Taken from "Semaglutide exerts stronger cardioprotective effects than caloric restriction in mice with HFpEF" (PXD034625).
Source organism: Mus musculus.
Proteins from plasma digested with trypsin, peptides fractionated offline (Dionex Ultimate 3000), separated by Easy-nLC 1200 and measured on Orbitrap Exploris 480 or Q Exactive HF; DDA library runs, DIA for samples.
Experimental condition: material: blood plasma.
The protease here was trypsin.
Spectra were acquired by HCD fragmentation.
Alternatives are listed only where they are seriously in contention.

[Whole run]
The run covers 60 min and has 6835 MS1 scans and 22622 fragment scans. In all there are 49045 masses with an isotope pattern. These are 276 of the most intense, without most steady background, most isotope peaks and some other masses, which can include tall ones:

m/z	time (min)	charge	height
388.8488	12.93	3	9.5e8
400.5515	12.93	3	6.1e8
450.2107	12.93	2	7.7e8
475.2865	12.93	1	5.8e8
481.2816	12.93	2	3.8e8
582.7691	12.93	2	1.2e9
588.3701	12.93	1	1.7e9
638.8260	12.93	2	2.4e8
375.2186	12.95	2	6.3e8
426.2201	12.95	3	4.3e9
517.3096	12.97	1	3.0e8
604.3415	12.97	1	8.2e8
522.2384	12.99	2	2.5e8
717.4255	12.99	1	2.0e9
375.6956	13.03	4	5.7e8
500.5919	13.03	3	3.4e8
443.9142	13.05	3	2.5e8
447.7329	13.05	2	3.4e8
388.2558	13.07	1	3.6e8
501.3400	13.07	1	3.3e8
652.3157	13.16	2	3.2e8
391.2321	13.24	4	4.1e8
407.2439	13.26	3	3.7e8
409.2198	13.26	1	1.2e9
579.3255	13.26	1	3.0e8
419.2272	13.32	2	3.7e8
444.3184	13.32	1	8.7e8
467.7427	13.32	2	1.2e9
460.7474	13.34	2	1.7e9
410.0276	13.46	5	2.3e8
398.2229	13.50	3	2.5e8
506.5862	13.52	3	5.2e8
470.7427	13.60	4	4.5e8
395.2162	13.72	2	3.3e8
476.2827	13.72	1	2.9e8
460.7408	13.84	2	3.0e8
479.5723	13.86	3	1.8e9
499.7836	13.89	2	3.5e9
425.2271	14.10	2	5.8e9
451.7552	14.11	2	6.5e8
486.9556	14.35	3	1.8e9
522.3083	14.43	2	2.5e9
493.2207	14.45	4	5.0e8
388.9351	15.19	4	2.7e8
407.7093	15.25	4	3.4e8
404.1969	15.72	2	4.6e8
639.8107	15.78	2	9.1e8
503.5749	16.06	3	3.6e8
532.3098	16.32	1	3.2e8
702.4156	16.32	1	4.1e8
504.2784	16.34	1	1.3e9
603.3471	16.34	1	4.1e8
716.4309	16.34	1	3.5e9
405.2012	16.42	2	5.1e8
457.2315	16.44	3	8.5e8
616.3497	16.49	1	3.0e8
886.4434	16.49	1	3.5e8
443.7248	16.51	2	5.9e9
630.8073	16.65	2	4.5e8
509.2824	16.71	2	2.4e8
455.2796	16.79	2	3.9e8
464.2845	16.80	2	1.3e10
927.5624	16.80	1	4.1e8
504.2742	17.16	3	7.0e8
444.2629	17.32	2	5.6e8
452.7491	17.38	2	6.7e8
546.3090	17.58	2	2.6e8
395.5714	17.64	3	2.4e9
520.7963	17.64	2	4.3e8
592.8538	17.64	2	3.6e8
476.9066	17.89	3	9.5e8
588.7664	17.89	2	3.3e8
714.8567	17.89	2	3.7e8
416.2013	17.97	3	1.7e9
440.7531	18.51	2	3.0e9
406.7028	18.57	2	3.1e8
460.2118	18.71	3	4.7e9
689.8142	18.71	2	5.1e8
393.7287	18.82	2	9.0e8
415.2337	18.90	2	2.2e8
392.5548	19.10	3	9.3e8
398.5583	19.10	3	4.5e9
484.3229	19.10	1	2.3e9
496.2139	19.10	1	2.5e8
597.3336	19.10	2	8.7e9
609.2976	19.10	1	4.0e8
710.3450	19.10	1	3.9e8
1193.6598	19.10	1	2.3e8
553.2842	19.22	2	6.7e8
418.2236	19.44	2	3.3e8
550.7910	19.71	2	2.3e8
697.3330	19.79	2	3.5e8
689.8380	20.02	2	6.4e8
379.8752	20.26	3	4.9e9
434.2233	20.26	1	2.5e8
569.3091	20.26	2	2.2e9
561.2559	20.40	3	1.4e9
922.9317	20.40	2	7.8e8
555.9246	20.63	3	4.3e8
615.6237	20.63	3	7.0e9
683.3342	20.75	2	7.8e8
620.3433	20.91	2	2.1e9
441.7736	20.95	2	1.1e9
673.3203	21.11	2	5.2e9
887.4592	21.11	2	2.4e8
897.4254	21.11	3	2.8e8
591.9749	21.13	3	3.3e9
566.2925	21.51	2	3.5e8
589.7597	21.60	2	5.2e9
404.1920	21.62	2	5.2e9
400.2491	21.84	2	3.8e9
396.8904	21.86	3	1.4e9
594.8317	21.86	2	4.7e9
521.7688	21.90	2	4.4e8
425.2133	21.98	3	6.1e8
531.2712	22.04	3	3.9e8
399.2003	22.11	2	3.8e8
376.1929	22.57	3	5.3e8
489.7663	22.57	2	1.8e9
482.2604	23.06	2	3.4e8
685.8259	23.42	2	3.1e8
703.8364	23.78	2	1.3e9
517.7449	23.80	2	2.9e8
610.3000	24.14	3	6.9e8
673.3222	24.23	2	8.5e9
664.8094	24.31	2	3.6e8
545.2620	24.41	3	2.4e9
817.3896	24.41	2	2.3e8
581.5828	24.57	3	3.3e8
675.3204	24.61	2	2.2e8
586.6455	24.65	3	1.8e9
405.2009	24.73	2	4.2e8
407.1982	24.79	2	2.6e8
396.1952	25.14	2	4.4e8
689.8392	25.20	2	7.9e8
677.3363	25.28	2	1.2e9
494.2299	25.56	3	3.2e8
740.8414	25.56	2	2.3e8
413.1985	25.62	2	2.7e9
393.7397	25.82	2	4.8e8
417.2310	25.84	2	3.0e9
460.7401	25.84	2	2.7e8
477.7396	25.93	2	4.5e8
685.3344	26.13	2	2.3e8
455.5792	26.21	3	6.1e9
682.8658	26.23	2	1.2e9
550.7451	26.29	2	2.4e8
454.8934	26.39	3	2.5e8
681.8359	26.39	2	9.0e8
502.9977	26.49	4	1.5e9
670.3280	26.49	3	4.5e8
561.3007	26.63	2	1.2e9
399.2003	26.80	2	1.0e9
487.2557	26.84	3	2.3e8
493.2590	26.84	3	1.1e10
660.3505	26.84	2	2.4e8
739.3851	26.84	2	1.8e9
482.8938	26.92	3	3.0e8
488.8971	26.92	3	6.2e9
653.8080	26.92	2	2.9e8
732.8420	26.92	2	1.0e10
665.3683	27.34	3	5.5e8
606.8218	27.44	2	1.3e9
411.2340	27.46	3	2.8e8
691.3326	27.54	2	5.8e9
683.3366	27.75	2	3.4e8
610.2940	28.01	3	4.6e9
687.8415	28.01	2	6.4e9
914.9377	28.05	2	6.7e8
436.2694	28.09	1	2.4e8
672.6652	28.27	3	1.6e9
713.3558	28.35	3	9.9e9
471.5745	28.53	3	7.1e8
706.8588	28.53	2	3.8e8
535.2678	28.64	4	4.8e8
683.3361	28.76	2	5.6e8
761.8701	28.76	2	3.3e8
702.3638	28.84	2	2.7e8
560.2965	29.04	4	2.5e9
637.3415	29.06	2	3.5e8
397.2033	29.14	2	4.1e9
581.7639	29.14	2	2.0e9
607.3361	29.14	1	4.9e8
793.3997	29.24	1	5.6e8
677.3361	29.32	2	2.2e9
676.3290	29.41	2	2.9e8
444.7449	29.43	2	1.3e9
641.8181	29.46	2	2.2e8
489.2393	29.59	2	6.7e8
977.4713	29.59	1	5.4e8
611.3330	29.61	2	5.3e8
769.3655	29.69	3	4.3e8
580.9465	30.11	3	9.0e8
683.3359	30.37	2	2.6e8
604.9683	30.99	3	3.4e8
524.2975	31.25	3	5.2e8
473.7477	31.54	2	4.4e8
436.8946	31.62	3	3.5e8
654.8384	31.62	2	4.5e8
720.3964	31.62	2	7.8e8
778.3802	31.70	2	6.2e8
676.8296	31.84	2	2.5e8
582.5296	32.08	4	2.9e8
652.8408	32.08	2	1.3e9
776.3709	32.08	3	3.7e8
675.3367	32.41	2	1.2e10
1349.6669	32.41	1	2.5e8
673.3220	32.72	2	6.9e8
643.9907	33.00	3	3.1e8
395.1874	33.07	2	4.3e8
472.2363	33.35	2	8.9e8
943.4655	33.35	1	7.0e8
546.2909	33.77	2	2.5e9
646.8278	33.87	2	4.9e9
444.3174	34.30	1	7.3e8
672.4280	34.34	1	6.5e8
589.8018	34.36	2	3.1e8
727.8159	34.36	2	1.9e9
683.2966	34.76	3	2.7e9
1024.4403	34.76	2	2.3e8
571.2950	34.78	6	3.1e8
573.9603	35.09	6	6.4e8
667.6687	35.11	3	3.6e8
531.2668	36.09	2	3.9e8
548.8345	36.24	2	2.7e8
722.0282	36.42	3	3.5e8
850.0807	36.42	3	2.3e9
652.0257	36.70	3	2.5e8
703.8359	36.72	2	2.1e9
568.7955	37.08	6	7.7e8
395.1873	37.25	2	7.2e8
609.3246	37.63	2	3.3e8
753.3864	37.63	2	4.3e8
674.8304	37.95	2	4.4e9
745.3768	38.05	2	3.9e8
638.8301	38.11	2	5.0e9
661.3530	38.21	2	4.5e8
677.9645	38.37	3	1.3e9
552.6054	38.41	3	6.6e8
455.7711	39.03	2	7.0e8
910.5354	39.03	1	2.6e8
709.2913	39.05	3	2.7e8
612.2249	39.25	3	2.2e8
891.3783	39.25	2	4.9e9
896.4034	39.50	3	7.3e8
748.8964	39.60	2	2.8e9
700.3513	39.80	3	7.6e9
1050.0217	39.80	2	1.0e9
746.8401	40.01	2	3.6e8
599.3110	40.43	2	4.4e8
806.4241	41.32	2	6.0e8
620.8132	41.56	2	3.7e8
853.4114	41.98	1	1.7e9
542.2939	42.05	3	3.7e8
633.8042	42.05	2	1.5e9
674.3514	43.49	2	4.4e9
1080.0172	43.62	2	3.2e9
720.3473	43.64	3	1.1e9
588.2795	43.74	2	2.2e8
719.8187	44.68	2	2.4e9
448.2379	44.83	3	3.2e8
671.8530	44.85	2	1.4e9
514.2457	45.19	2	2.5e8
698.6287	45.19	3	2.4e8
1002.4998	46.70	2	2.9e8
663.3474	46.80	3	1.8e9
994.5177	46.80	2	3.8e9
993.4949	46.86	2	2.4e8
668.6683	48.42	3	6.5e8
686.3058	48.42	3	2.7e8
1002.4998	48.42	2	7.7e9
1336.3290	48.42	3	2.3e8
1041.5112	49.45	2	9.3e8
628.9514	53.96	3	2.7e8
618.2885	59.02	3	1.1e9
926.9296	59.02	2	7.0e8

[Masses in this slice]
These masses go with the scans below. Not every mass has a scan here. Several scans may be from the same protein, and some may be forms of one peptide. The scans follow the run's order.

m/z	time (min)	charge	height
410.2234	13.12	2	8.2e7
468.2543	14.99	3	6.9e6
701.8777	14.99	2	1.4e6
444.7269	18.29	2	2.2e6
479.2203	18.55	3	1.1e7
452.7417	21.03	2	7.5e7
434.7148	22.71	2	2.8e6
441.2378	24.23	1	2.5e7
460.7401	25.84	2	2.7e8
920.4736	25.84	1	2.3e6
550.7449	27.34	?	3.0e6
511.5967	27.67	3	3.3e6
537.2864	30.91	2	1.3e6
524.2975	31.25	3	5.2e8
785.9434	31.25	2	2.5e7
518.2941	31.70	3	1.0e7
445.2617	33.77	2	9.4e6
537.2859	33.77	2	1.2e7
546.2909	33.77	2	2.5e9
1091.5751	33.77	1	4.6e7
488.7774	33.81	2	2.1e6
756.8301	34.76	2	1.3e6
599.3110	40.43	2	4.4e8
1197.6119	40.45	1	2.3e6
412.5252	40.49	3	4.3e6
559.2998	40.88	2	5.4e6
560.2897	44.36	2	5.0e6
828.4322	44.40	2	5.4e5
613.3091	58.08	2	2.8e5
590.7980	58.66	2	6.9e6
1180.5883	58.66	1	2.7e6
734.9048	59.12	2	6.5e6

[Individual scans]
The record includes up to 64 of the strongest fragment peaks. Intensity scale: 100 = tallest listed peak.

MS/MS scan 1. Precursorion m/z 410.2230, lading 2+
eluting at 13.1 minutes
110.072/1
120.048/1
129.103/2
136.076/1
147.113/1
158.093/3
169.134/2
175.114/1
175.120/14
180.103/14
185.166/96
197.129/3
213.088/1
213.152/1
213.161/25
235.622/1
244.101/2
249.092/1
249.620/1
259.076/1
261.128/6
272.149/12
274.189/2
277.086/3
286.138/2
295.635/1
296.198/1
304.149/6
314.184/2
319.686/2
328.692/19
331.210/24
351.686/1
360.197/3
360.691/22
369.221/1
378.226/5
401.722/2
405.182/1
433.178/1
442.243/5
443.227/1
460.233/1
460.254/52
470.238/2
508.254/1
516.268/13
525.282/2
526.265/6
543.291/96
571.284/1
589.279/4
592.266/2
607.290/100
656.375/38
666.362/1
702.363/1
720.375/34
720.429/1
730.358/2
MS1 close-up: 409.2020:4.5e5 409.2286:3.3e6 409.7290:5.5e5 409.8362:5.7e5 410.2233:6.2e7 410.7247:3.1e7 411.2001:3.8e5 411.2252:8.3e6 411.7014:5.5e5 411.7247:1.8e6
Possible peptides:
1. VLM(ox)EGVR, 0.99
What each peak is:
- y1-17, 158.09
- y1, 175.12
- a2, 185.17
- b2, 213.16
- internal-M(ox)E-28, 249.09
- internal-M(ox)E-18, 259.08
- internal-LM(ox), 261.13
- y5-64^2, 272.15
- y2, 274.19
- internal-M(ox)E, 277.09
- internal-EGV, 286.14
- y5-17^2, 295.64
- b3-64, 296.20
- y5^2, 304.15
- y3-17, 314.18
- y6-64^2, 328.69
- y3, 331.21
- y6-18^2, 351.69
- b3, 360.20
- y6^2, 360.69
- parent-64^2, 378.23
- internal-M(ox)EGV, 433.18
- y4-18, 442.24
- y4-17, 443.23
- y4, 460.25
- y5-64, 543.29
- y5-18, 589.28
- y5, 607.29
- y6-64, 656.38
- y6-18, 702.36
- y6, 720.38

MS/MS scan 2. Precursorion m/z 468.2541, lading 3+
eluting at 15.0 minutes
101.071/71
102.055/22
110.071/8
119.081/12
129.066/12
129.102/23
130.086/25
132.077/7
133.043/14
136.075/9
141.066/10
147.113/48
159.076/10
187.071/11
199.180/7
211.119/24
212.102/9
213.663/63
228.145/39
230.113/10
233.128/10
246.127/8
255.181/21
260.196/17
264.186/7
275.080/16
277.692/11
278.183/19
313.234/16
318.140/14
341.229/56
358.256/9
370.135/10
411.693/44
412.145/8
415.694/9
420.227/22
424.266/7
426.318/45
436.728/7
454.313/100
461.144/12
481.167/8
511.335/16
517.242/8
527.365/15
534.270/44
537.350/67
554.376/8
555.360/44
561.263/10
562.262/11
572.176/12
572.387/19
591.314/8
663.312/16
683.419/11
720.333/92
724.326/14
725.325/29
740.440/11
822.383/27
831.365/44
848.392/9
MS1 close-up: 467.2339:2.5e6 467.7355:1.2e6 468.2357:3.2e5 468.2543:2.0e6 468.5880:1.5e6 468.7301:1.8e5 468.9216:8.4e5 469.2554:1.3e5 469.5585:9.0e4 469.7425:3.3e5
Possible peptides:
1. ARLITQGENC(cam)IK, 0.99
What each peak is:
- imm(Q), 101.07
- imm(E), 102.06
- y1-18, 129.10
- y1-17, 130.09
- imm(C(cam)), 133.04
- y1, 147.11
- internal-GE-28, 159.08
- internal-GE, 187.07
- b2-17, 211.12
- internal-TQ-18, 212.10
- b2, 228.15
- internal-TQ, 230.11
- y2, 260.20
- internal-NC(cam), 275.08
- b5^2, 278.18
- a3, 313.23
- b3, 341.23
- y7-18^2, 415.69
- y3, 420.23
- a4, 426.32
- b4, 454.31
- internal-GENC(cam), 461.14
- y4-17, 517.24
- a5, 527.37
- y4, 534.27
- b5-18, 537.35
- b5, 555.36
- y5, 663.31
- b6, 683.42
- y6, 720.33
- b7, 740.44
- y7-17, 831.37
- y7, 848.39

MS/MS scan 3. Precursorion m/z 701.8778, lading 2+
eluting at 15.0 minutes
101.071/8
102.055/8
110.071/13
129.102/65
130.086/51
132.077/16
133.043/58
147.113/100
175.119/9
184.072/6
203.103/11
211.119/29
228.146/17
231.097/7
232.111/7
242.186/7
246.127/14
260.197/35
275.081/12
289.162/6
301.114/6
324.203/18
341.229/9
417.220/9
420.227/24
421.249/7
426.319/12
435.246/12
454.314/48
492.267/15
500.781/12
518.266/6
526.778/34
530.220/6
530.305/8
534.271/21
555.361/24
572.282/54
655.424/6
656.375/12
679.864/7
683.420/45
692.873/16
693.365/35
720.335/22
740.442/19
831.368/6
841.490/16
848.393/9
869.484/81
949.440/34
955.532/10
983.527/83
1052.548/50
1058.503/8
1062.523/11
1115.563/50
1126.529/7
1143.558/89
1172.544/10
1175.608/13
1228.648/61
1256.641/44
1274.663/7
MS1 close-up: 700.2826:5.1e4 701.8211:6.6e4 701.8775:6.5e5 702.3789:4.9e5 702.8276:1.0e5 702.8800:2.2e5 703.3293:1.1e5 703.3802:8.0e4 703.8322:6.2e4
The same neutral mass as scan 2, in a different charge state and at about the same time. Shared peaks include that scan's b6, b7, y1, y2, y3, y4, y6 and y7.
Possible peptides:
1. ARLITQGENC(cam)IK, 0.99
What each peak is:
- imm(Q), 101.07
- imm(E), 102.06
- y1-18, 129.10
- y1-17, 130.09
- imm(C(cam)), 133.04
- y1, 147.11
- b2-17, 211.12
- b2, 228.15
- y2-18, 242.19
- y2, 260.20
- internal-NC(cam), 275.08
- internal-GEN, 301.11
- b3-17, 324.20
- b3, 341.23
- y3, 420.23
- a4, 426.32
- b8^2, 435.25
- b4, 454.31
- b9^2, 492.27
- y4, 534.27
- b5, 555.36
- b10^2, 572.28
- a6, 655.42
- b6, 683.42
- parent-18^2, 692.87
- parent-17^2, 693.37
- y6, 720.34
- b7, 740.44
- y7-17, 831.37
- a8, 841.49
- y7, 848.39
- b8, 869.48
- y8, 949.44
- a9, 955.53
- b9, 983.53
- y9, 1062.52
- a10, 1115.56
- b10-17, 1126.53
- b10, 1143.56
- y10, 1175.61
- a11, 1228.65
- b11, 1256.64

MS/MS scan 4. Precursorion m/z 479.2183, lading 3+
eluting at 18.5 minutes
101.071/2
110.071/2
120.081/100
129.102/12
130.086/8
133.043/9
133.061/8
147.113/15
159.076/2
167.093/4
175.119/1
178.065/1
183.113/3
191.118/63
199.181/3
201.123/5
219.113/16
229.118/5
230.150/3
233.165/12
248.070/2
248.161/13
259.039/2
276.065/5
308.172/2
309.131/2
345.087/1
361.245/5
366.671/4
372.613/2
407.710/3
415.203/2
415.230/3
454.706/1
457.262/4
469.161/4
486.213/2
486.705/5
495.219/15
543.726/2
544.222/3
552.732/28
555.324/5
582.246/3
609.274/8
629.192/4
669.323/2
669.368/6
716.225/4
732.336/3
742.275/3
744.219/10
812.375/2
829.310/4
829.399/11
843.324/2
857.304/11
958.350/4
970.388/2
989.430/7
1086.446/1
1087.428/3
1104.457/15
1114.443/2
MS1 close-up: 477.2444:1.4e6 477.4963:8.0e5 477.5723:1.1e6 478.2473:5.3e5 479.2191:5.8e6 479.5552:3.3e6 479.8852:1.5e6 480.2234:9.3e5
Possible peptides:
1. AFIDC(cam)C(cam)NH(cam)ITK, 0.90
What each peak is:
- imm(H), 110.07
- imm(F), 120.08
- y1-18, 129.10
- y1-17, 130.09
- imm(C(cam)), 133.04
- y1, 147.11
- a2, 191.12
- internal-ID-28, 201.12
- b2, 219.11
- internal-ID, 229.12
- y2-18, 230.15
- internal-DC(cam)-28, 248.07
- y2, 248.16
- internal-DC(cam), 276.07
- internal-H(cam)I, 308.17
- internal-NH(cam), 309.13
- y3, 361.25
- y6^2, 415.20
- internal-C(cam)NH(cam), 469.16
- y7-18^2, 486.21
- y7-17^2, 486.71
- y7^2, 495.22
- y8-18^2, 543.73
- y8-17^2, 544.22
- y8^2, 552.73
- y4, 555.32
- internal-C(cam)NH(cam)I, 582.25
- y9^2, 609.27
- internal-C(cam)C(cam)NH(cam), 629.19
- y5, 669.37
- y6-17, 812.38
- y6, 829.40
- y7, 989.43
- y8-18, 1086.45
- y8-17, 1087.43
- y8, 1104.46

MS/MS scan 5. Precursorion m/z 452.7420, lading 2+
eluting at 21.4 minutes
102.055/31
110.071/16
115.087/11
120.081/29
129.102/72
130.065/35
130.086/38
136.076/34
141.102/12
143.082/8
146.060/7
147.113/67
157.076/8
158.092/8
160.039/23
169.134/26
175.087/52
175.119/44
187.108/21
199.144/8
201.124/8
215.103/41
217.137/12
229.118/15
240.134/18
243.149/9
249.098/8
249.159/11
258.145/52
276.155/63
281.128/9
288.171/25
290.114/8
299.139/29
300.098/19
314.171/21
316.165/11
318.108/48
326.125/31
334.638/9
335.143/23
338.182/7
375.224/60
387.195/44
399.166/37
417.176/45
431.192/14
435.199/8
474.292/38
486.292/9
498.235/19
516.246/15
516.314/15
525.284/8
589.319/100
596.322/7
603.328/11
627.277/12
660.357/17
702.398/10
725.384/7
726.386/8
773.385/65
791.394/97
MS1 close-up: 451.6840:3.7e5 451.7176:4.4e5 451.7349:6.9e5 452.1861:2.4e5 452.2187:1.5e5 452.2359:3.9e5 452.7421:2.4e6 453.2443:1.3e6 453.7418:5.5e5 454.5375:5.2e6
Possible peptides:
1. IW(ox)DVVEK, 0.90
What each peak is:
- imm(E), 102.06
- y1-18, 129.10
- y1-17, 130.09
- y1, 147.11
- internal-DV-28, 187.11
- internal-VV, 199.14
- internal-VE-28, 201.12
- internal-DV, 215.10
- internal-VE, 229.12
- y2-18, 258.15
- y2, 276.16
- a2, 288.17
- internal-W(ox)D-28, 290.11
- internal-DVV, 314.17
- b2, 316.17
- internal-W(ox)D, 318.11
- y3, 375.22
- y6-18^2, 387.20
- internal-W(ox)DV, 417.18
- b3, 431.19
- y4, 474.29
- internal-W(ox)DVV, 516.25
- y5, 589.32
- y6-18, 773.39
- y6, 791.39

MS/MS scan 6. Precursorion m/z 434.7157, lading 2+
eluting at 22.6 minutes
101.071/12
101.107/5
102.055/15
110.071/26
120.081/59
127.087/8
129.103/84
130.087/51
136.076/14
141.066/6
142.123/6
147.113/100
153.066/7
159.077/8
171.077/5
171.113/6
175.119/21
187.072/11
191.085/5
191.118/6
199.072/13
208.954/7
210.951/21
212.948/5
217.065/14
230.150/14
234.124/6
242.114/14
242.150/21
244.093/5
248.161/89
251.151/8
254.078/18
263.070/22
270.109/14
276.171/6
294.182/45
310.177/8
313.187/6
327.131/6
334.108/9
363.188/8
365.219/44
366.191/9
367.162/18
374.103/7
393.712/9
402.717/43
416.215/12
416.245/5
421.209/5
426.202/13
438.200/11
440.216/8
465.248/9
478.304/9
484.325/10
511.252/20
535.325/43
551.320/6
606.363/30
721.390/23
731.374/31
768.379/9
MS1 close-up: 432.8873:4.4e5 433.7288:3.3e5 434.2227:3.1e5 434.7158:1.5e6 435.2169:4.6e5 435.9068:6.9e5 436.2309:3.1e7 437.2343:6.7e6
Possible peptides:
1. M(ox)DAGLAFK, 0.99
What each peak is:
- imm(K), 101.11
- imm(F), 120.08
- y1-18, 129.10
- y1-17, 130.09
- y1, 147.11
- b2-64, 199.07
- internal-AGL, 242.15
- internal-DAG, 244.09
- b2, 263.07
- b3-64, 270.11
- y2-18, 276.17
- y2, 294.18
- internal-AGLA, 313.19
- b4-64, 327.13
- b3, 334.11
- y3, 365.22
- parent-64^2, 402.72
- parent-17^2, 426.20
- b5-64, 440.22
- y4, 478.30
- b6-64, 511.25
- y5, 535.33
- y6, 606.36
- y7, 721.39

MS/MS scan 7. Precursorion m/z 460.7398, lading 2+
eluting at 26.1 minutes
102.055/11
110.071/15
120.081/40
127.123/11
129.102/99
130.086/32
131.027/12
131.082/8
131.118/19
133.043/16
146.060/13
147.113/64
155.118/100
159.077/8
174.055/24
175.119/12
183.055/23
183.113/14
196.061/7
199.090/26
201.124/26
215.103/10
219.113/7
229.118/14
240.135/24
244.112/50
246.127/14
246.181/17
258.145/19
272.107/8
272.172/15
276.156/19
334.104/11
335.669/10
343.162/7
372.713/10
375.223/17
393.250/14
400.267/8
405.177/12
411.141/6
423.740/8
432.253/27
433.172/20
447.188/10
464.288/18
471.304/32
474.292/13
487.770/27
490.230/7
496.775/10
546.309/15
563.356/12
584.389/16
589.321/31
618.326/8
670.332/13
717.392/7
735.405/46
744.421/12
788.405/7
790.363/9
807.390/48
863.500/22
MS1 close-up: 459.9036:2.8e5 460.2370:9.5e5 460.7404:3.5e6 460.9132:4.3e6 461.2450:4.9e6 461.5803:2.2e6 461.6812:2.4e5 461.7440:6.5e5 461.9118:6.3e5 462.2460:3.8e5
Compared with scan 5, this peptide measures about 16.00 Da heavier. Shared peaks include scan 5's y1, y2, y3, y4 and y5. Moved by the same mass: that scan's b3 to 447.19, y6 to 807.39.
Possible peptides:
1. IW(diox)DVVEK, 0.90
What each peak is:
- imm(E), 102.06
- y1-18, 129.10
- y1-17, 130.09
- y1, 147.11
- y2-18, 258.15
- y2, 276.16
- y3, 375.22
- internal-W(diox)DV, 433.17
- b3, 447.19
- y4, 474.29
- y5, 589.32
- y6-17, 790.36
- y6, 807.39

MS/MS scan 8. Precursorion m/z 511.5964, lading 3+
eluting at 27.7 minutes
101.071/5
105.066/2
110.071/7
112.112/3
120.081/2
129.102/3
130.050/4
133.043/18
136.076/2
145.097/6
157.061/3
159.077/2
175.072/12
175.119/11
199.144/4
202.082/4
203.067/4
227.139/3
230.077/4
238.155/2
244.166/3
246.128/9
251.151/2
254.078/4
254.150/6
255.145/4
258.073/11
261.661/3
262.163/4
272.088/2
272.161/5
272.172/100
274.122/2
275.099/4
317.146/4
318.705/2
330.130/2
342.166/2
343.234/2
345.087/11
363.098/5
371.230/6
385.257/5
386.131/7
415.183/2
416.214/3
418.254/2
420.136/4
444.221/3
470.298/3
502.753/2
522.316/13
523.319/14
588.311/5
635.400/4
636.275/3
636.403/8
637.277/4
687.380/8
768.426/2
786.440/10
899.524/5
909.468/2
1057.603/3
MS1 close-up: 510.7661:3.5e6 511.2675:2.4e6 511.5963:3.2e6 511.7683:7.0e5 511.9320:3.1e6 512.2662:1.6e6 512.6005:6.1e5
Possible peptides: unassigned

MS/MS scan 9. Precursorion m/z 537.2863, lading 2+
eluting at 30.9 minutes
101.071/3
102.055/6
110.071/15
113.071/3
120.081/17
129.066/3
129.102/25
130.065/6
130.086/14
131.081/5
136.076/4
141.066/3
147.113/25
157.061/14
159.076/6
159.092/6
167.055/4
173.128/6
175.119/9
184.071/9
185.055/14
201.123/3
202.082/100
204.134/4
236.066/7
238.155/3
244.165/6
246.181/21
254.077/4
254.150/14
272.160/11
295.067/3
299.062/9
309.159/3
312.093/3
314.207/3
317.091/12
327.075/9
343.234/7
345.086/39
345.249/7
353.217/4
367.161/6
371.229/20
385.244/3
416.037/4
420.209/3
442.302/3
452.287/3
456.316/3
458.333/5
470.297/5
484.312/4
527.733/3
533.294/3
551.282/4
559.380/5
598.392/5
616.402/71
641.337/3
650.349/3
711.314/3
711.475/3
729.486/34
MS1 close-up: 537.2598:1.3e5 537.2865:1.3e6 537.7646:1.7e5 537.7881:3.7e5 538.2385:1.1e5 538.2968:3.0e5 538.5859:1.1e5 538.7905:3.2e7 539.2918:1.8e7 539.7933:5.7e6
Possible peptides:
1. D(-h2o)SC(cam)IGTLVVK, 0.60
2. DS(-h2o)C(cam)IGTLVVK, 0.30
The doubt is over which residue is modified.
What each peak is, taking the likeliest candidate:
- y1-18, 129.10
- y1-17, 130.09
- internal-GT-28, 131.08
- internal-GT-18, 141.07
- y1, 147.11
- a2, 157.06
- internal-GT, 159.08
- b2, 185.06
- y2, 246.18
- internal-IGT-18, 254.15
- internal-IGT, 272.16
- internal-TLV, 314.21
- a3, 317.09
- b3-18, 327.08
- b3, 345.09
- y3, 345.25
- internal-GTLV, 371.23
- internal-IGTL, 385.24
- y4, 458.33
- y5, 559.38
- y6-18, 598.39
- y6, 616.40
- b7-18, 711.31
- y7-18, 711.48
- y7, 729.49

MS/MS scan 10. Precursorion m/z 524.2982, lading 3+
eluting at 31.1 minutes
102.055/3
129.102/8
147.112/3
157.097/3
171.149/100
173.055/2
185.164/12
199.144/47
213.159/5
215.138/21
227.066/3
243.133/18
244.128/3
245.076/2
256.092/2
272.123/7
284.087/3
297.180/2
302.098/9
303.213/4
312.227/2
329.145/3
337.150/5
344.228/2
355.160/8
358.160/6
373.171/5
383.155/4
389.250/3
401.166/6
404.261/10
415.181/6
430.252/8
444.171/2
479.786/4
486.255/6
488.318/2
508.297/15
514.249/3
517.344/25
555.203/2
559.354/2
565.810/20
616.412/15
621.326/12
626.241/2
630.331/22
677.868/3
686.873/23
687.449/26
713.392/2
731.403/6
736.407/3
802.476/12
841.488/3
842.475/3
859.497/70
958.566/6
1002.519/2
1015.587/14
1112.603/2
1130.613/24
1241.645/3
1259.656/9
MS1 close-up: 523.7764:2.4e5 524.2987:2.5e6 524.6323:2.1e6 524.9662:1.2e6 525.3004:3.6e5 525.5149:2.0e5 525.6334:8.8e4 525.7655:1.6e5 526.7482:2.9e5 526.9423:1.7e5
Possible peptides:
1. VVIEDGVGDAVLTRK, 0.99
What each peak is:
- imm(E), 102.06
- y1-18, 129.10
- y1, 147.11
- internal-GV, 157.10
- a2, 171.15
- internal-DG, 173.06
- internal-VI-28, 185.16
- b2, 199.14
- internal-VI, 213.16
- internal-LT, 215.14
- internal-ED-18, 227.07
- internal-IE, 243.13
- internal-ED, 245.08
- internal-DGV, 272.12
- internal-EDG-18, 284.09
- internal-EDG, 302.10
- y2, 303.21
- b3, 312.23
- internal-DGVG, 329.15
- y6^2, 344.23
- internal-IED, 358.16
- internal-EDGV, 401.17
- y3, 404.26
- internal-IEDG, 415.18
- y8^2, 430.25
- y9^2, 479.79
- y10^2, 508.30
- y4, 517.34
- y11^2, 565.81
- y5, 616.41
- y12-18^2, 621.33
- y12^2, 630.33
- y13-18^2, 677.87
- y13^2, 686.87
- y6, 687.45
- y14^2, 736.41
- y7, 802.48
- y8-18, 841.49
- y8-17, 842.48
- y8, 859.50
- y9, 958.57
- y10, 1015.59
- y11-18, 1112.60
- y11, 1130.61
- y12-18, 1241.65
- y12, 1259.66

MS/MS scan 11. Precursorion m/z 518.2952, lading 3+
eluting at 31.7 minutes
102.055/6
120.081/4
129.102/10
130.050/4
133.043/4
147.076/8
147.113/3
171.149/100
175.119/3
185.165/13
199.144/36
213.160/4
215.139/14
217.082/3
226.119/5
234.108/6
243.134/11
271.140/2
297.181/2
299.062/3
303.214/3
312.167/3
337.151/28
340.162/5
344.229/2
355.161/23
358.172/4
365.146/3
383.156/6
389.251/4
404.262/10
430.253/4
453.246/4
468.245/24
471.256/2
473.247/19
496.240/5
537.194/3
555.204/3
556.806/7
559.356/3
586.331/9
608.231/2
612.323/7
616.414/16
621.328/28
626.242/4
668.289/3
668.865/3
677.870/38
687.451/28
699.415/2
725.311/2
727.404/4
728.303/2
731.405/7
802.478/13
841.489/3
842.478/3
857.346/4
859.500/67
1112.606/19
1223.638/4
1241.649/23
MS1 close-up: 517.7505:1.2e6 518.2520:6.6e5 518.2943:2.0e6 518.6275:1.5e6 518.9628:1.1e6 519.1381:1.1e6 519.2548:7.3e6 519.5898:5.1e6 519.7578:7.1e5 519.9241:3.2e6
Relative to scan 10, this peptide measures about 18.01 Da lighter. The peaks in common include that scan's y2, y3, y5, y6, y6^2, y7, y8 and y8^2. Moved by the same mass, divided by the ion's charge: that scan's y11 to 1112.61, y11^2 to 556.81, y12 to 1241.65, y12^2 to 621.33, y13^2 to 677.87.
Possible peptides:
1. VVIED(-h2o)GVGDAVLTRK, 0.85
What each peak is:
- imm(E), 102.06
- y1-18, 129.10
- y1, 147.11
- a2, 171.15
- internal-VI-28, 185.17
- b2, 199.14
- internal-VI, 213.16
- internal-LT, 215.14
- internal-IE, 243.13
- y2, 303.21
- y6^2, 344.23
- internal-ED(-h2o)GV, 383.16
- y3, 404.26
- y8^2, 430.25
- y11^2, 556.81
- y12-18^2, 612.32
- y5, 616.41
- y12^2, 621.33
- y13-18^2, 668.87
- y13^2, 677.87
- y6, 687.45
- y14^2, 727.40
- y7, 802.48
- y8-18, 841.49
- y8-17, 842.48
- y8, 859.50
- y11, 1112.61
- y12-18, 1223.64
- y12, 1241.65

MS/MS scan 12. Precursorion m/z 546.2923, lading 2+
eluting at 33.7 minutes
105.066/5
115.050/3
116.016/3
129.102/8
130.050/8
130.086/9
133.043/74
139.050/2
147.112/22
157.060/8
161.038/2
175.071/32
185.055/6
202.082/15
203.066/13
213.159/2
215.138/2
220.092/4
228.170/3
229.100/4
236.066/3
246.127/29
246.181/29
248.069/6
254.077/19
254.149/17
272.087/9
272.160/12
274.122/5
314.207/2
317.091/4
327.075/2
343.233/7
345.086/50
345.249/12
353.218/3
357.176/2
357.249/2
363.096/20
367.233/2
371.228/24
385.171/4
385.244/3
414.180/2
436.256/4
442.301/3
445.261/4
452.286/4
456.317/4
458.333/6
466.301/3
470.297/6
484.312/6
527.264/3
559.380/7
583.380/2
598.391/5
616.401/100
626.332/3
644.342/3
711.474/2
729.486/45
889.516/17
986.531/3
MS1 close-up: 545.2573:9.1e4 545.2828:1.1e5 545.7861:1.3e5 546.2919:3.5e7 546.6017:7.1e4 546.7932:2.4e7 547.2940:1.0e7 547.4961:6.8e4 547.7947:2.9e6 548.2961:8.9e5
Possible peptides:
1. DSC(cam)IGTLVVK, 0.99
What each peak is:
- y1-18, 129.10
- y1-17, 130.09
- imm(C(cam)), 133.04
- y1, 147.11
- a2, 175.07
- b2-18, 185.06
- b2, 203.07
- internal-LV, 213.16
- internal-TL, 215.14
- y2-18, 228.17
- internal-C(cam)I-28, 246.13
- y2, 246.18
- internal-SC(cam), 248.07
- internal-IGT-18, 254.15
- internal-IGT, 272.16
- internal-C(cam)I, 274.12
- internal-TLV, 314.21
- b3-18, 345.09
- y3, 345.25
- b3, 363.10
- internal-GTLV, 371.23
- internal-IGTL, 385.24
- y8-18^2, 436.26
- y8^2, 445.26
- y4, 458.33
- y5, 559.38
- y6-18, 598.39
- y6, 616.40
- y7-18, 711.47
- y7, 729.49
- y8, 889.52

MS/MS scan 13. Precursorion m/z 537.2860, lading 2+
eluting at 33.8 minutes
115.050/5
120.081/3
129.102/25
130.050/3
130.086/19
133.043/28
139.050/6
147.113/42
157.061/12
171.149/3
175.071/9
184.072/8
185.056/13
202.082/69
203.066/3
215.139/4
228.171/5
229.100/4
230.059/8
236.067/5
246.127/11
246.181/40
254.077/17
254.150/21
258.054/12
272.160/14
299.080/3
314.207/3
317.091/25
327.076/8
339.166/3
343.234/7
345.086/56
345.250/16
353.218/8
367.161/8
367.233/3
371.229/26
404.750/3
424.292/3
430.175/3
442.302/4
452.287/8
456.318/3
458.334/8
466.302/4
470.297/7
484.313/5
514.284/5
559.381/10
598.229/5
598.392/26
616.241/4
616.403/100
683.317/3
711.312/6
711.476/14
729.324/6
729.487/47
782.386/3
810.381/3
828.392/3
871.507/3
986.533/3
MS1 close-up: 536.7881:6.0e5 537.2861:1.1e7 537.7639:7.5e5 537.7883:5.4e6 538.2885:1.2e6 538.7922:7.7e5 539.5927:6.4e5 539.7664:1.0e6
Against scan 12, the neutral mass is about 18.01 Da lighter. Recurring here: scan 12's y1, y2, y3, y4, y5, y6 and y7. Shifted by that mass: scan 12's b2 to 185.06, b3 to 345.09.
Possible peptides:
1. D(-h2o)SC(cam)IGTLVVK, 0.60
2. DS(-h2o)C(cam)IGTLVVK, 0.30
The doubt is over which residue is modified.
What each peak is, taking the likeliest candidate:
- y1-18, 129.10
- y1-17, 130.09
- imm(C(cam)), 133.04
- y1, 147.11
- a2, 157.06
- b2, 185.06
- internal-TL, 215.14
- y2-18, 228.17
- y2, 246.18
- internal-IGT-18, 254.15
- internal-IGT, 272.16
- internal-TLV, 314.21
- a3, 317.09
- b3-18, 327.08
- b3, 345.09
- y3, 345.25
- internal-GTLV, 371.23
- y4, 458.33
- y5, 559.38
- b6-18, 598.23
- y6-18, 598.39
- b6, 616.24
- y6, 616.40
- b7-18, 711.31
- y7-18, 711.48
- b7, 729.32
- y7, 729.49
- b8-18, 810.38
- b8, 828.39
- y8-18, 871.51

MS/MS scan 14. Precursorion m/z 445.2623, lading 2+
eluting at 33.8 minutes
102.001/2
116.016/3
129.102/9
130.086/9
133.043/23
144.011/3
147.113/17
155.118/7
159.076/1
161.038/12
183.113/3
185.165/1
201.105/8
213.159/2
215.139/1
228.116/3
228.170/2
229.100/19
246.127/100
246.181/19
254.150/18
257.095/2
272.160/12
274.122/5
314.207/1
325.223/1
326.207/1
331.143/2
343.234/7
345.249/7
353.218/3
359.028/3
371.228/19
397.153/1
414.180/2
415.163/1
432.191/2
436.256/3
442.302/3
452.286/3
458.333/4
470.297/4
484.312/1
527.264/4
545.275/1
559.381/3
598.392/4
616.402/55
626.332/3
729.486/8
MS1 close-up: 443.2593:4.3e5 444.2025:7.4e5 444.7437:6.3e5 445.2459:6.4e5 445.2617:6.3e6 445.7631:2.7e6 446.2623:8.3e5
Relative to scan 12, this peptide measures about 202.06 Da lighter. The two peak together, so the shorter may have broken off the longer in the ion source. Shared peaks include that scan's y1, y2, y3, y4, y5, y6 and y7.
Possible peptides:
1. C(cam)IGTLVVK, 0.99
What each peak is:
- y1-18, 129.10
- y1-17, 130.09
- a1, 133.04
- y1, 147.11
- internal-GT, 159.08
- internal-LV-28, 185.17
- internal-LV, 213.16
- internal-TL, 215.14
- y2-18, 228.17
- a2, 246.13
- y2, 246.18
- internal-IGT-18, 254.15
- internal-IGT, 272.16
- b2, 274.12
- internal-TLV, 314.21
- b3, 331.14
- y3, 345.25
- internal-GTLV, 371.23
- b4-18, 414.18
- b4, 432.19
- parent-18^2, 436.26
- y4, 458.33
- b5-18, 527.26
- b5, 545.28
- y5, 559.38
- y6-18, 598.39
- y6, 616.40
- b6-18, 626.33
- y7, 729.49

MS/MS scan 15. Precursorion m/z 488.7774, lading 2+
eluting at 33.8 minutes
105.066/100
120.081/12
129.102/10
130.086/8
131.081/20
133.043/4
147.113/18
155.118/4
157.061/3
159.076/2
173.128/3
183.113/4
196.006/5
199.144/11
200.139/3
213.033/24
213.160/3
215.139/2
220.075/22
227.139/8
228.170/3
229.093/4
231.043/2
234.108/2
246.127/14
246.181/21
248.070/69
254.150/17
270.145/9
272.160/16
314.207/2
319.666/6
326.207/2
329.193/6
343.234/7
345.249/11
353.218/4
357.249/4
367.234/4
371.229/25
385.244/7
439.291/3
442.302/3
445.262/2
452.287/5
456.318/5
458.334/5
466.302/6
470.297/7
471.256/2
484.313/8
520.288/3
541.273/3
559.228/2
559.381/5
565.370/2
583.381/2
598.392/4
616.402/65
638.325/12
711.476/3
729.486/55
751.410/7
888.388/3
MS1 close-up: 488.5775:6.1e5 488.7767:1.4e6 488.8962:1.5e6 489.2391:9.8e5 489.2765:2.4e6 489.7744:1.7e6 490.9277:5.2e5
Compared with scan 14, the neutral mass is about 87.03 Da heavier. Recurring here: scan 14's y1, y2, y3, y4, y5, y6 and y7.
Possible peptides:
1. SC(cam)IGTLVVK, 0.99
What each peak is:
- y1-18, 129.10
- y1-17, 130.09
- internal-GT-28, 131.08
- imm(C(cam)), 133.04
- y1, 147.11
- internal-GT, 159.08
- internal-VV, 199.14
- internal-LV, 213.16
- internal-TL, 215.14
- a2, 220.08
- y2-18, 228.17
- y2, 246.18
- b2, 248.07
- internal-IGT-18, 254.15
- internal-IGT, 272.16
- internal-TLV, 314.21
- y3, 345.25
- internal-GTLV, 371.23
- internal-IGTL, 385.24
- y8^2, 445.26
- y4, 458.33
- y5, 559.38
- y6-18, 598.39
- y6, 616.40
- y7-18, 711.48
- y7, 729.49

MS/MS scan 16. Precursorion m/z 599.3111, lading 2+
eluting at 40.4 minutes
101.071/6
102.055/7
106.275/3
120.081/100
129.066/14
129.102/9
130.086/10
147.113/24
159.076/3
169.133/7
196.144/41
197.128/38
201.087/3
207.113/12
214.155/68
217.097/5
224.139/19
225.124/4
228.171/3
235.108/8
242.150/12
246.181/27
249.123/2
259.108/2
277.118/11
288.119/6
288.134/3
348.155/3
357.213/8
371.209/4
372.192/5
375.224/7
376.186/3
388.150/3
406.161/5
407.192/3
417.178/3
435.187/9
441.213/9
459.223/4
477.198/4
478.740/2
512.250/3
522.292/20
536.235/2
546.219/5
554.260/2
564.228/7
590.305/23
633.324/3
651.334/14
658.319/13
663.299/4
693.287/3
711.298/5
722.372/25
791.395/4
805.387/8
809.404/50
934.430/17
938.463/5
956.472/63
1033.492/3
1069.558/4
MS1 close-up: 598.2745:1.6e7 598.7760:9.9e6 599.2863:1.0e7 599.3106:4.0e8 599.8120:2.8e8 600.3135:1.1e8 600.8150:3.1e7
Possible peptides:
1. QIFSAEFEVK, 0.99
What each peak is:
- a1, 101.07
- imm(E), 102.06
- imm(F), 120.08
- y1-18, 129.10
- y1-17, 130.09
- y1, 147.11
- internal-SA, 159.08
- internal-AE, 201.09
- internal-FS-28, 207.11
- a2, 214.16
- internal-FS-18, 217.10
- b2-18, 224.14
- b2-17, 225.12
- y2-18, 228.17
- internal-FS, 235.11
- b2, 242.15
- y2, 246.18
- internal-EF-28, 249.12
- internal-EF-18, 259.11
- internal-EF, 277.12
- internal-SAE, 288.12
- internal-AEF, 348.16
- y3-18, 357.21
- b3-18, 371.21
- b3-17, 372.19
- y3, 375.22
- internal-FEV, 376.19
- internal-EFE-18, 388.15
- internal-EFE, 406.16
- internal-FSAE, 435.19
- b4-17, 459.22
- internal-AEFE, 477.20
- y8^2, 478.74
- y4, 522.29
- parent-18^2, 590.31
- y5-18, 633.32
- y5, 651.33
- b6-18, 658.32
- y6, 722.37
- y7-18, 791.40
- b7-18, 805.39
- y7, 809.40
- b8-18, 934.43
- y8-18, 938.46
- y8, 956.47
- b9-18, 1033.49
- y9, 1069.56

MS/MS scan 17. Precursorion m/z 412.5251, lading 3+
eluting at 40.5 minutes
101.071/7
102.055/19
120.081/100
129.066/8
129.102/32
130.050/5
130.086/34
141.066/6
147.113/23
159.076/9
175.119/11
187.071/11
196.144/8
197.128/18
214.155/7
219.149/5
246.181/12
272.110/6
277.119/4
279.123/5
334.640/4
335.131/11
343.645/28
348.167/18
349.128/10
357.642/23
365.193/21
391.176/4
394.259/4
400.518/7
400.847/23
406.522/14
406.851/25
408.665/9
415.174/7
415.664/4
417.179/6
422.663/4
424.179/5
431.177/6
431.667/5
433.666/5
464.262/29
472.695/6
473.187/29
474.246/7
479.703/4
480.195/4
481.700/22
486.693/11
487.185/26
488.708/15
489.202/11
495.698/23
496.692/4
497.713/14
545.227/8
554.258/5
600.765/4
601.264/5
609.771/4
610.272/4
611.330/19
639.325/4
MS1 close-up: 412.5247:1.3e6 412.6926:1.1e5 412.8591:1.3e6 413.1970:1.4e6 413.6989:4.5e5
Relative to scan 16, the neutral mass is about 37.95 Da heavier. Shared peaks include that scan's y1 and y2. Moved by the same mass, divided by the ion's charge: scan 16's y8^2 to 497.71.
Possible peptides:
1. QIFSAEFEVK with a calcium ion in place of two protons (+37.947 Da); the site is not settled, 0.90
What each peak is:
- a1, 101.07
- imm(E), 102.06
- imm(F), 120.08
- y1-18, 129.10
- y1-17, 130.09
- y1, 147.11
- a2, 214.16
- y2, 246.18
- parent-18^3, 406.52
- parent-17^3, 406.85
- y7-18^2, 415.17
- y7-17^2, 415.66
- y7^2, 424.18
- y8-18^2, 488.71
- y8-17^2, 489.20
- y8^2, 497.71
- y9^2, 554.26

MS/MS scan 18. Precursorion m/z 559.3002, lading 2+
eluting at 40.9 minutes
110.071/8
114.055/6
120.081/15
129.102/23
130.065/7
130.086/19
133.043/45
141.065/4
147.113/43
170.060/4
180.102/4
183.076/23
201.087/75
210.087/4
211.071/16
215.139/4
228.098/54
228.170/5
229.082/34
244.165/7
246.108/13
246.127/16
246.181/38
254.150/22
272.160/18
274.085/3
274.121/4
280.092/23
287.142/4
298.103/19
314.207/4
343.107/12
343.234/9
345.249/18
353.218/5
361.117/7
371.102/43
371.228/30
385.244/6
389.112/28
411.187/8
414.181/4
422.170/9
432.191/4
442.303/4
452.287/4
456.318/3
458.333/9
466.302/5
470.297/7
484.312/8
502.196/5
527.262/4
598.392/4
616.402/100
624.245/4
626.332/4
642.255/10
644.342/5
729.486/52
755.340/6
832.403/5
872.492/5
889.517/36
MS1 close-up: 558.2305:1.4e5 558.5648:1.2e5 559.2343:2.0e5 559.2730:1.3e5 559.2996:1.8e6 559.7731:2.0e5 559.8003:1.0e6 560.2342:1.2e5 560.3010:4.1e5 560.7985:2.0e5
Against scan 12, this peptide measures about 26.02 Da heavier. Shared peaks include that scan's y1, y2, y3, y4, y6, y7 and y8. Shifted by that mass: that scan's b2 to 229.08, b3 to 389.11.
Possible peptides:
1. (+26)-DSC(cam)IGTLVVK, 0.85
What each peak is:
- a1, 114.06
- y1-18, 129.10
- y1-17, 130.09
- imm(C(cam)), 133.04
- y1, 147.11
- a2, 201.09
- b2-18, 211.07
- internal-TL, 215.14
- y2-18, 228.17
- b2, 229.08
- internal-C(cam)I-28, 246.13
- y2, 246.18
- internal-IGT-18, 254.15
- internal-IGT, 272.16
- internal-C(cam)I, 274.12
- internal-TLV, 314.21
- y3, 345.25
- a3, 361.12
- b3-18, 371.10
- internal-GTLV, 371.23
- internal-IGTL, 385.24
- b3, 389.11
- internal-C(cam)IGT, 432.19
- y4, 458.33
- b4, 502.20
- y6-18, 598.39
- y6, 616.40
- b6-18, 642.26
- y7, 729.49
- b7-18, 755.34
- y8-17, 872.49
- y8, 889.52

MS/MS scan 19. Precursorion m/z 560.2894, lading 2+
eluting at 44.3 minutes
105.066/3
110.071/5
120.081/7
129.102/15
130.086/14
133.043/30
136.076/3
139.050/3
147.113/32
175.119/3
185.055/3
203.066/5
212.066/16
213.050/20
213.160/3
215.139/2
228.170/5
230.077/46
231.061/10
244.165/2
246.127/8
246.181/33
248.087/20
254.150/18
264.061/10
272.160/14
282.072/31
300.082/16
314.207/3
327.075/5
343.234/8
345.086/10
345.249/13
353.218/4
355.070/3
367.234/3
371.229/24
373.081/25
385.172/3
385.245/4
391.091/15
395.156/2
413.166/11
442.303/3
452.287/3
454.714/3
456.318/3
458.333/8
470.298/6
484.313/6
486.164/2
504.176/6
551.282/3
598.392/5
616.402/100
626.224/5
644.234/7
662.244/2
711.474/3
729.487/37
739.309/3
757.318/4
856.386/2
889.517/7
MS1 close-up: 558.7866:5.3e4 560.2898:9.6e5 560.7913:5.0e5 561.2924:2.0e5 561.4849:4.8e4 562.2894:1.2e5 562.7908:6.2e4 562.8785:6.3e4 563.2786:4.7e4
Relative to scan 12, this peptide measures about 27.99 Da heavier. Shared peaks include that scan's y1, y2, y3, y4, y6, y7 and y8. Moved by the same mass: that scan's b2 to 231.06, b3 to 391.09.
Possible peptides:
1. (fo)-DSC(cam)IGTLVVK, 0.65
2. DS(fo)C(cam)IGTLVVK, 0.20
The doubt is over which residue is modified.
What each peak is, taking the likeliest candidate:
- y1-18, 129.10
- y1-17, 130.09
- imm(C(cam)), 133.04
- y1, 147.11
- a2, 203.07
- b2-18, 213.05
- internal-LV, 213.16
- internal-TL, 215.14
- y2-18, 228.17
- b2, 231.06
- y2, 246.18
- internal-IGT-18, 254.15
- internal-IGT, 272.16
- internal-TLV, 314.21
- y3, 345.25
- internal-GTLV, 371.23
- b3-18, 373.08
- internal-IGTL, 385.25
- b3, 391.09
- y4, 458.33
- b4-18, 486.16
- b4, 504.18
- parent-18^2, 551.28
- y6-18, 598.39
- y6, 616.40
- b6-18, 644.23
- b6, 662.24
- y7-18, 711.47
- y7, 729.49
- b7-18, 757.32
- b8-18, 856.39
- y8, 889.52

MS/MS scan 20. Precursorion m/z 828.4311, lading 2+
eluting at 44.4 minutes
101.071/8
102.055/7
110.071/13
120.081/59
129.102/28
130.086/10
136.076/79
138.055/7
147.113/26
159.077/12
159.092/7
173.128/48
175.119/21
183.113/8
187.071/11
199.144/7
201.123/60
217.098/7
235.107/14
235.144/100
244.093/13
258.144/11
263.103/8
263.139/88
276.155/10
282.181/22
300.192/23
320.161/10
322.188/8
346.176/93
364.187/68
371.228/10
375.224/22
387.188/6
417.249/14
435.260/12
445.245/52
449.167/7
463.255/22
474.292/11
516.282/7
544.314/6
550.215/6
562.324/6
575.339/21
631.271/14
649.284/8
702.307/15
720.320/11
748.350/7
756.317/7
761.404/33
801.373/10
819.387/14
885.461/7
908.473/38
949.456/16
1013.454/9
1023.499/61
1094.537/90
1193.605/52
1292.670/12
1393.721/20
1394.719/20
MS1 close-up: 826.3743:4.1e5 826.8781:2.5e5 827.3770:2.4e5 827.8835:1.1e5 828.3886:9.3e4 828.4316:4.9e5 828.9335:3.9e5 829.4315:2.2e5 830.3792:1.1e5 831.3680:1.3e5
Possible peptides:
1. YVTVVAN(deam)FGETVVEK, 0.99
What each peak is:
- imm(E), 102.06
- imm(F), 120.08
- y1-18, 129.10
- y1-17, 130.09
- imm(Y), 136.08
- y1, 147.11
- internal-AN(deam)-28, 159.08
- internal-VT-28, 173.13
- internal-VT-18, 183.11
- internal-AN(deam), 187.07
- internal-VV, 199.14
- internal-VT, 201.12
- internal-N(deam)F-28, 235.11
- a2, 235.14
- y2-18, 258.14
- internal-N(deam)F, 263.10
- b2, 263.14
- y2, 276.16
- internal-VTV-18, 282.18
- internal-VTV, 300.19
- b3-18, 346.18
- b3, 364.19
- internal-TVVA, 371.23
- y3, 375.22
- internal-GETV, 387.19
- a4, 435.26
- b4-18, 445.25
- internal-N(deam)FGE, 449.17
- b4, 463.26
- y4, 474.29
- b5-18, 544.31
- b5, 562.32
- y5, 575.34
- y7, 761.40
- y8, 908.47
- y9, 1023.50
- y10, 1094.54
- y11, 1193.61
- y12, 1292.67
- y13, 1393.72
- y13 iso1, 1394.72

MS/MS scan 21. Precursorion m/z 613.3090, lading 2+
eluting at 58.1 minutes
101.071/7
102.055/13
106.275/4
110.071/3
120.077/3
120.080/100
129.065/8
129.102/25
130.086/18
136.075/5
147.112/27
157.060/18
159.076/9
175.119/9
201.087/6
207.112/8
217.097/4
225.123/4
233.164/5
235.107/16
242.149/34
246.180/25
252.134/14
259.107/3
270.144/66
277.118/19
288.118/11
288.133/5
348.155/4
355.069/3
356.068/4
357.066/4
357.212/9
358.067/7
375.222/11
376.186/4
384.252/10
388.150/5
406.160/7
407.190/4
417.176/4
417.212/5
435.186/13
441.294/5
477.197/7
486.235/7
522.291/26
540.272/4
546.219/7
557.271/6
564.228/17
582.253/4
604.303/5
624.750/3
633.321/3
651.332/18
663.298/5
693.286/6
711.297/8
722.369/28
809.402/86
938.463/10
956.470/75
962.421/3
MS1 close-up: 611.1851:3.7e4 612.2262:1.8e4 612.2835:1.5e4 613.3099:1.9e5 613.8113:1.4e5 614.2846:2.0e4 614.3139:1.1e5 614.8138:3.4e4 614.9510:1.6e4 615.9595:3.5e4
Compared with scan 16, the neutral mass is about 28.00 Da heavier. The peaks in common include that scan's y1, y2, y3, y4, y5, y6, y7 and y8. Moved by the same mass: that scan's b2 to 270.14.
Possible peptides:
1. (fo)-QIFSAEFEVK, 0.90
What each peak is:
- imm(Q), 101.07
- imm(E), 102.06
- imm(F), 120.08
- a1, 129.07
- y1-18, 129.10
- y1-17, 130.09
- y1, 147.11
- b1, 157.06
- internal-SA, 159.08
- internal-AE, 201.09
- internal-FS-28, 207.11
- internal-FS-18, 217.10
- internal-FS, 235.11
- a2, 242.15
- y2, 246.18
- b2-18, 252.13
- internal-EF-18, 259.11
- b2, 270.14
- internal-EF, 277.12
- internal-SAE, 288.12
- internal-AEF, 348.16
- y3-18, 357.21
- y3, 375.22
- internal-FEV, 376.19
- internal-EFE-18, 388.15
- internal-EFE, 406.16
- b3, 417.21
- internal-FSAE, 435.19
- internal-AEFE, 477.20
- b4-18, 486.24
- y4, 522.29
- b5-18, 557.27
- parent-18^2, 604.30
- y5-18, 633.32
- y5, 651.33
- y6, 722.37
- y7, 809.40
- y8-18, 938.46
- y8, 956.47
- b8-18, 962.42

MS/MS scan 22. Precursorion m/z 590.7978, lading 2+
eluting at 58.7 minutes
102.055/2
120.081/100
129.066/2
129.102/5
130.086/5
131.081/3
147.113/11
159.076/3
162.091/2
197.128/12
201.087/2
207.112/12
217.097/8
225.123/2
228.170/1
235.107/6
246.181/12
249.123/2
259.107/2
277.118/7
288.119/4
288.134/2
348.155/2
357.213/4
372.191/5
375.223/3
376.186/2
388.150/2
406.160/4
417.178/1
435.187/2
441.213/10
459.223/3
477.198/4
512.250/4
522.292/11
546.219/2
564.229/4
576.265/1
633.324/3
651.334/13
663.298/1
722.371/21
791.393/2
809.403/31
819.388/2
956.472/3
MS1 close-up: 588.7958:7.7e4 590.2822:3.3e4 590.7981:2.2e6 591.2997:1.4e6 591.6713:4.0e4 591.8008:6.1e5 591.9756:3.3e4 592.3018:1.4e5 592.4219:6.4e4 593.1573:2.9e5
Against scan 16, the neutral mass is about 17.03 Da lighter. Recurring here: scan 16's y1, y2, y3, y4, y5, y6, y7 and y8. Moved by the same mass: that scan's b2 to 225.12.
Possible peptides:
1. (pyro)-QIFSAEFEVK, 0.99
What each peak is:
- imm(E), 102.06
- imm(F), 120.08
- y1-18, 129.10
- y1-17, 130.09
- internal-SA-28, 131.08
- y1, 147.11
- internal-SA, 159.08
- a2, 197.13
- internal-AE, 201.09
- b2-18, 207.11
- internal-FS-18, 217.10
- b2, 225.12
- y2-18, 228.17
- internal-FS, 235.11
- y2, 246.18
- internal-EF-28, 249.12
- internal-EF-18, 259.11
- internal-EF, 277.12
- internal-SAE, 288.12
- internal-AEF, 348.16
- y3-18, 357.21
- b3, 372.19
- y3, 375.22
- internal-FEV, 376.19
- internal-EFE-18, 388.15
- internal-EFE, 406.16
- internal-FSAE, 435.19
- b4-18, 441.21
- b4, 459.22
- internal-AEFE, 477.20
- b5-18, 512.25
- y4, 522.29
- y5-18, 633.32
- y5, 651.33
- y6, 722.37
- y7-18, 791.39
- y7, 809.40
- y8, 956.47

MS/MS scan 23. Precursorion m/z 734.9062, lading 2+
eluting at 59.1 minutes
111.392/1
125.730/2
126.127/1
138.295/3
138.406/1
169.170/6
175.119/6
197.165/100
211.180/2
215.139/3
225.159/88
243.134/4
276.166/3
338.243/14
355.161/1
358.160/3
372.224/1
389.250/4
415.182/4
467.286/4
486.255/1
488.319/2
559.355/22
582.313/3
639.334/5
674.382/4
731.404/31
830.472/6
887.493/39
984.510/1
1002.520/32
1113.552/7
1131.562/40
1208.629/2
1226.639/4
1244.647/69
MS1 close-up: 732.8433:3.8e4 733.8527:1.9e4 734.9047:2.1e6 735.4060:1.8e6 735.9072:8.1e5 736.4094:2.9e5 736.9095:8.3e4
Possible peptides:
1. (+26)-VVIEDGVGDAVLTR, 0.85
What each peak is:
- y1, 175.12
- a2, 197.17
- internal-LT, 215.14
- b2, 225.16
- internal-IE, 243.13
- y2, 276.17
- b3, 338.24
- internal-IED, 358.16
- y3-17, 372.22
- y3, 389.25
- internal-IEDG, 415.18
- b4, 467.29
- y4, 488.32
- y5, 559.36
- b5, 582.31
- b6, 639.33
- y6, 674.38
- y7, 731.40
- y8, 830.47
- y9, 887.49
- y10-18, 984.51
- y10, 1002.52
- y11-18, 1113.55
- y11, 1131.56
- y12-18, 1226.64
- y12, 1244.65

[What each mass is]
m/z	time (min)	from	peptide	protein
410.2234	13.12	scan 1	VLM(ox)EGVR	C3
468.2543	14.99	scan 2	ARLITQGENC(cam)IK	C3
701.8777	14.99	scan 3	ARLITQGENC(cam)IK	C3
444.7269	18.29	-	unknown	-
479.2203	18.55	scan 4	AFIDC(cam)C(cam)NH(cam)ITK	C3
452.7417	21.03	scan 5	IW(ox)DVVEK	C3
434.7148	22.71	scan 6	M(ox)DAGLAFK	C3
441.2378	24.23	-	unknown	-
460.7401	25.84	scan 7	IW(diox)DVVEK	C3
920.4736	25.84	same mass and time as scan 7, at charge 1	IW(diox)DVVEK	C3
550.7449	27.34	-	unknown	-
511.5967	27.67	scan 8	unknown	-
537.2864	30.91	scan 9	D(-h2o)SC(cam)IGTLVVK (site uncertain)	C3
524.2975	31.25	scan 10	VVIEDGVGDAVLTRK	C3
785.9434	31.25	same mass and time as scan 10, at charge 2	VVIEDGVGDAVLTRK	C3
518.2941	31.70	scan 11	VVIED(-h2o)GVGDAVLTRK	C3
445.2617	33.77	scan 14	C(cam)IGTLVVK	C3
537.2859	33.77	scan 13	D(-h2o)SC(cam)IGTLVVK (site uncertain)	C3
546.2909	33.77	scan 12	DSC(cam)IGTLVVK	C3
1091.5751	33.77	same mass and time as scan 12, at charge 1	DSC(cam)IGTLVVK	C3
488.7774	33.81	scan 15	SC(cam)IGTLVVK	C3
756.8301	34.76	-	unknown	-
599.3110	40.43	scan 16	QIFSAEFEVK	C3
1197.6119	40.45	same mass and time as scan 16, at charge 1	QIFSAEFEVK	C3
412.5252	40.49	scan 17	QIFSAEFEVK plus a calcium ion in place of two protons (+37.947 Da), site not determined	C3
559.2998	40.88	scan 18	(+26)-DSC(cam)IGTLVVK	C3
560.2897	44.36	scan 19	(fo)-DSC(cam)IGTLVVK (site uncertain)	C3
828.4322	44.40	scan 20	YVTVVAN(deam)FGETVVEK	C3
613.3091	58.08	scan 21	(fo)-QIFSAEFEVK	C3
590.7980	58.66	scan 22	(pyro)-QIFSAEFEVK	C3
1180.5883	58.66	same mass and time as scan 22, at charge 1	(pyro)-QIFSAEFEVK	C3
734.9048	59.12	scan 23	(+26)-VVIEDGVGDAVLTR	C3

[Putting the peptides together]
- Scans 1, 2, 3, 4, 5, 6, 7, 9, 10, 11, 12, 13, 14, 15, 16, 17, 18, 19, 20, 21, 22 and 23: 12 peptides of Complement C3 (C3, P01027). These scans cover residues 106-120, 217-226, 292-313, 557-566, 615-621, 639-646 and 711-733 of its 1663 residues.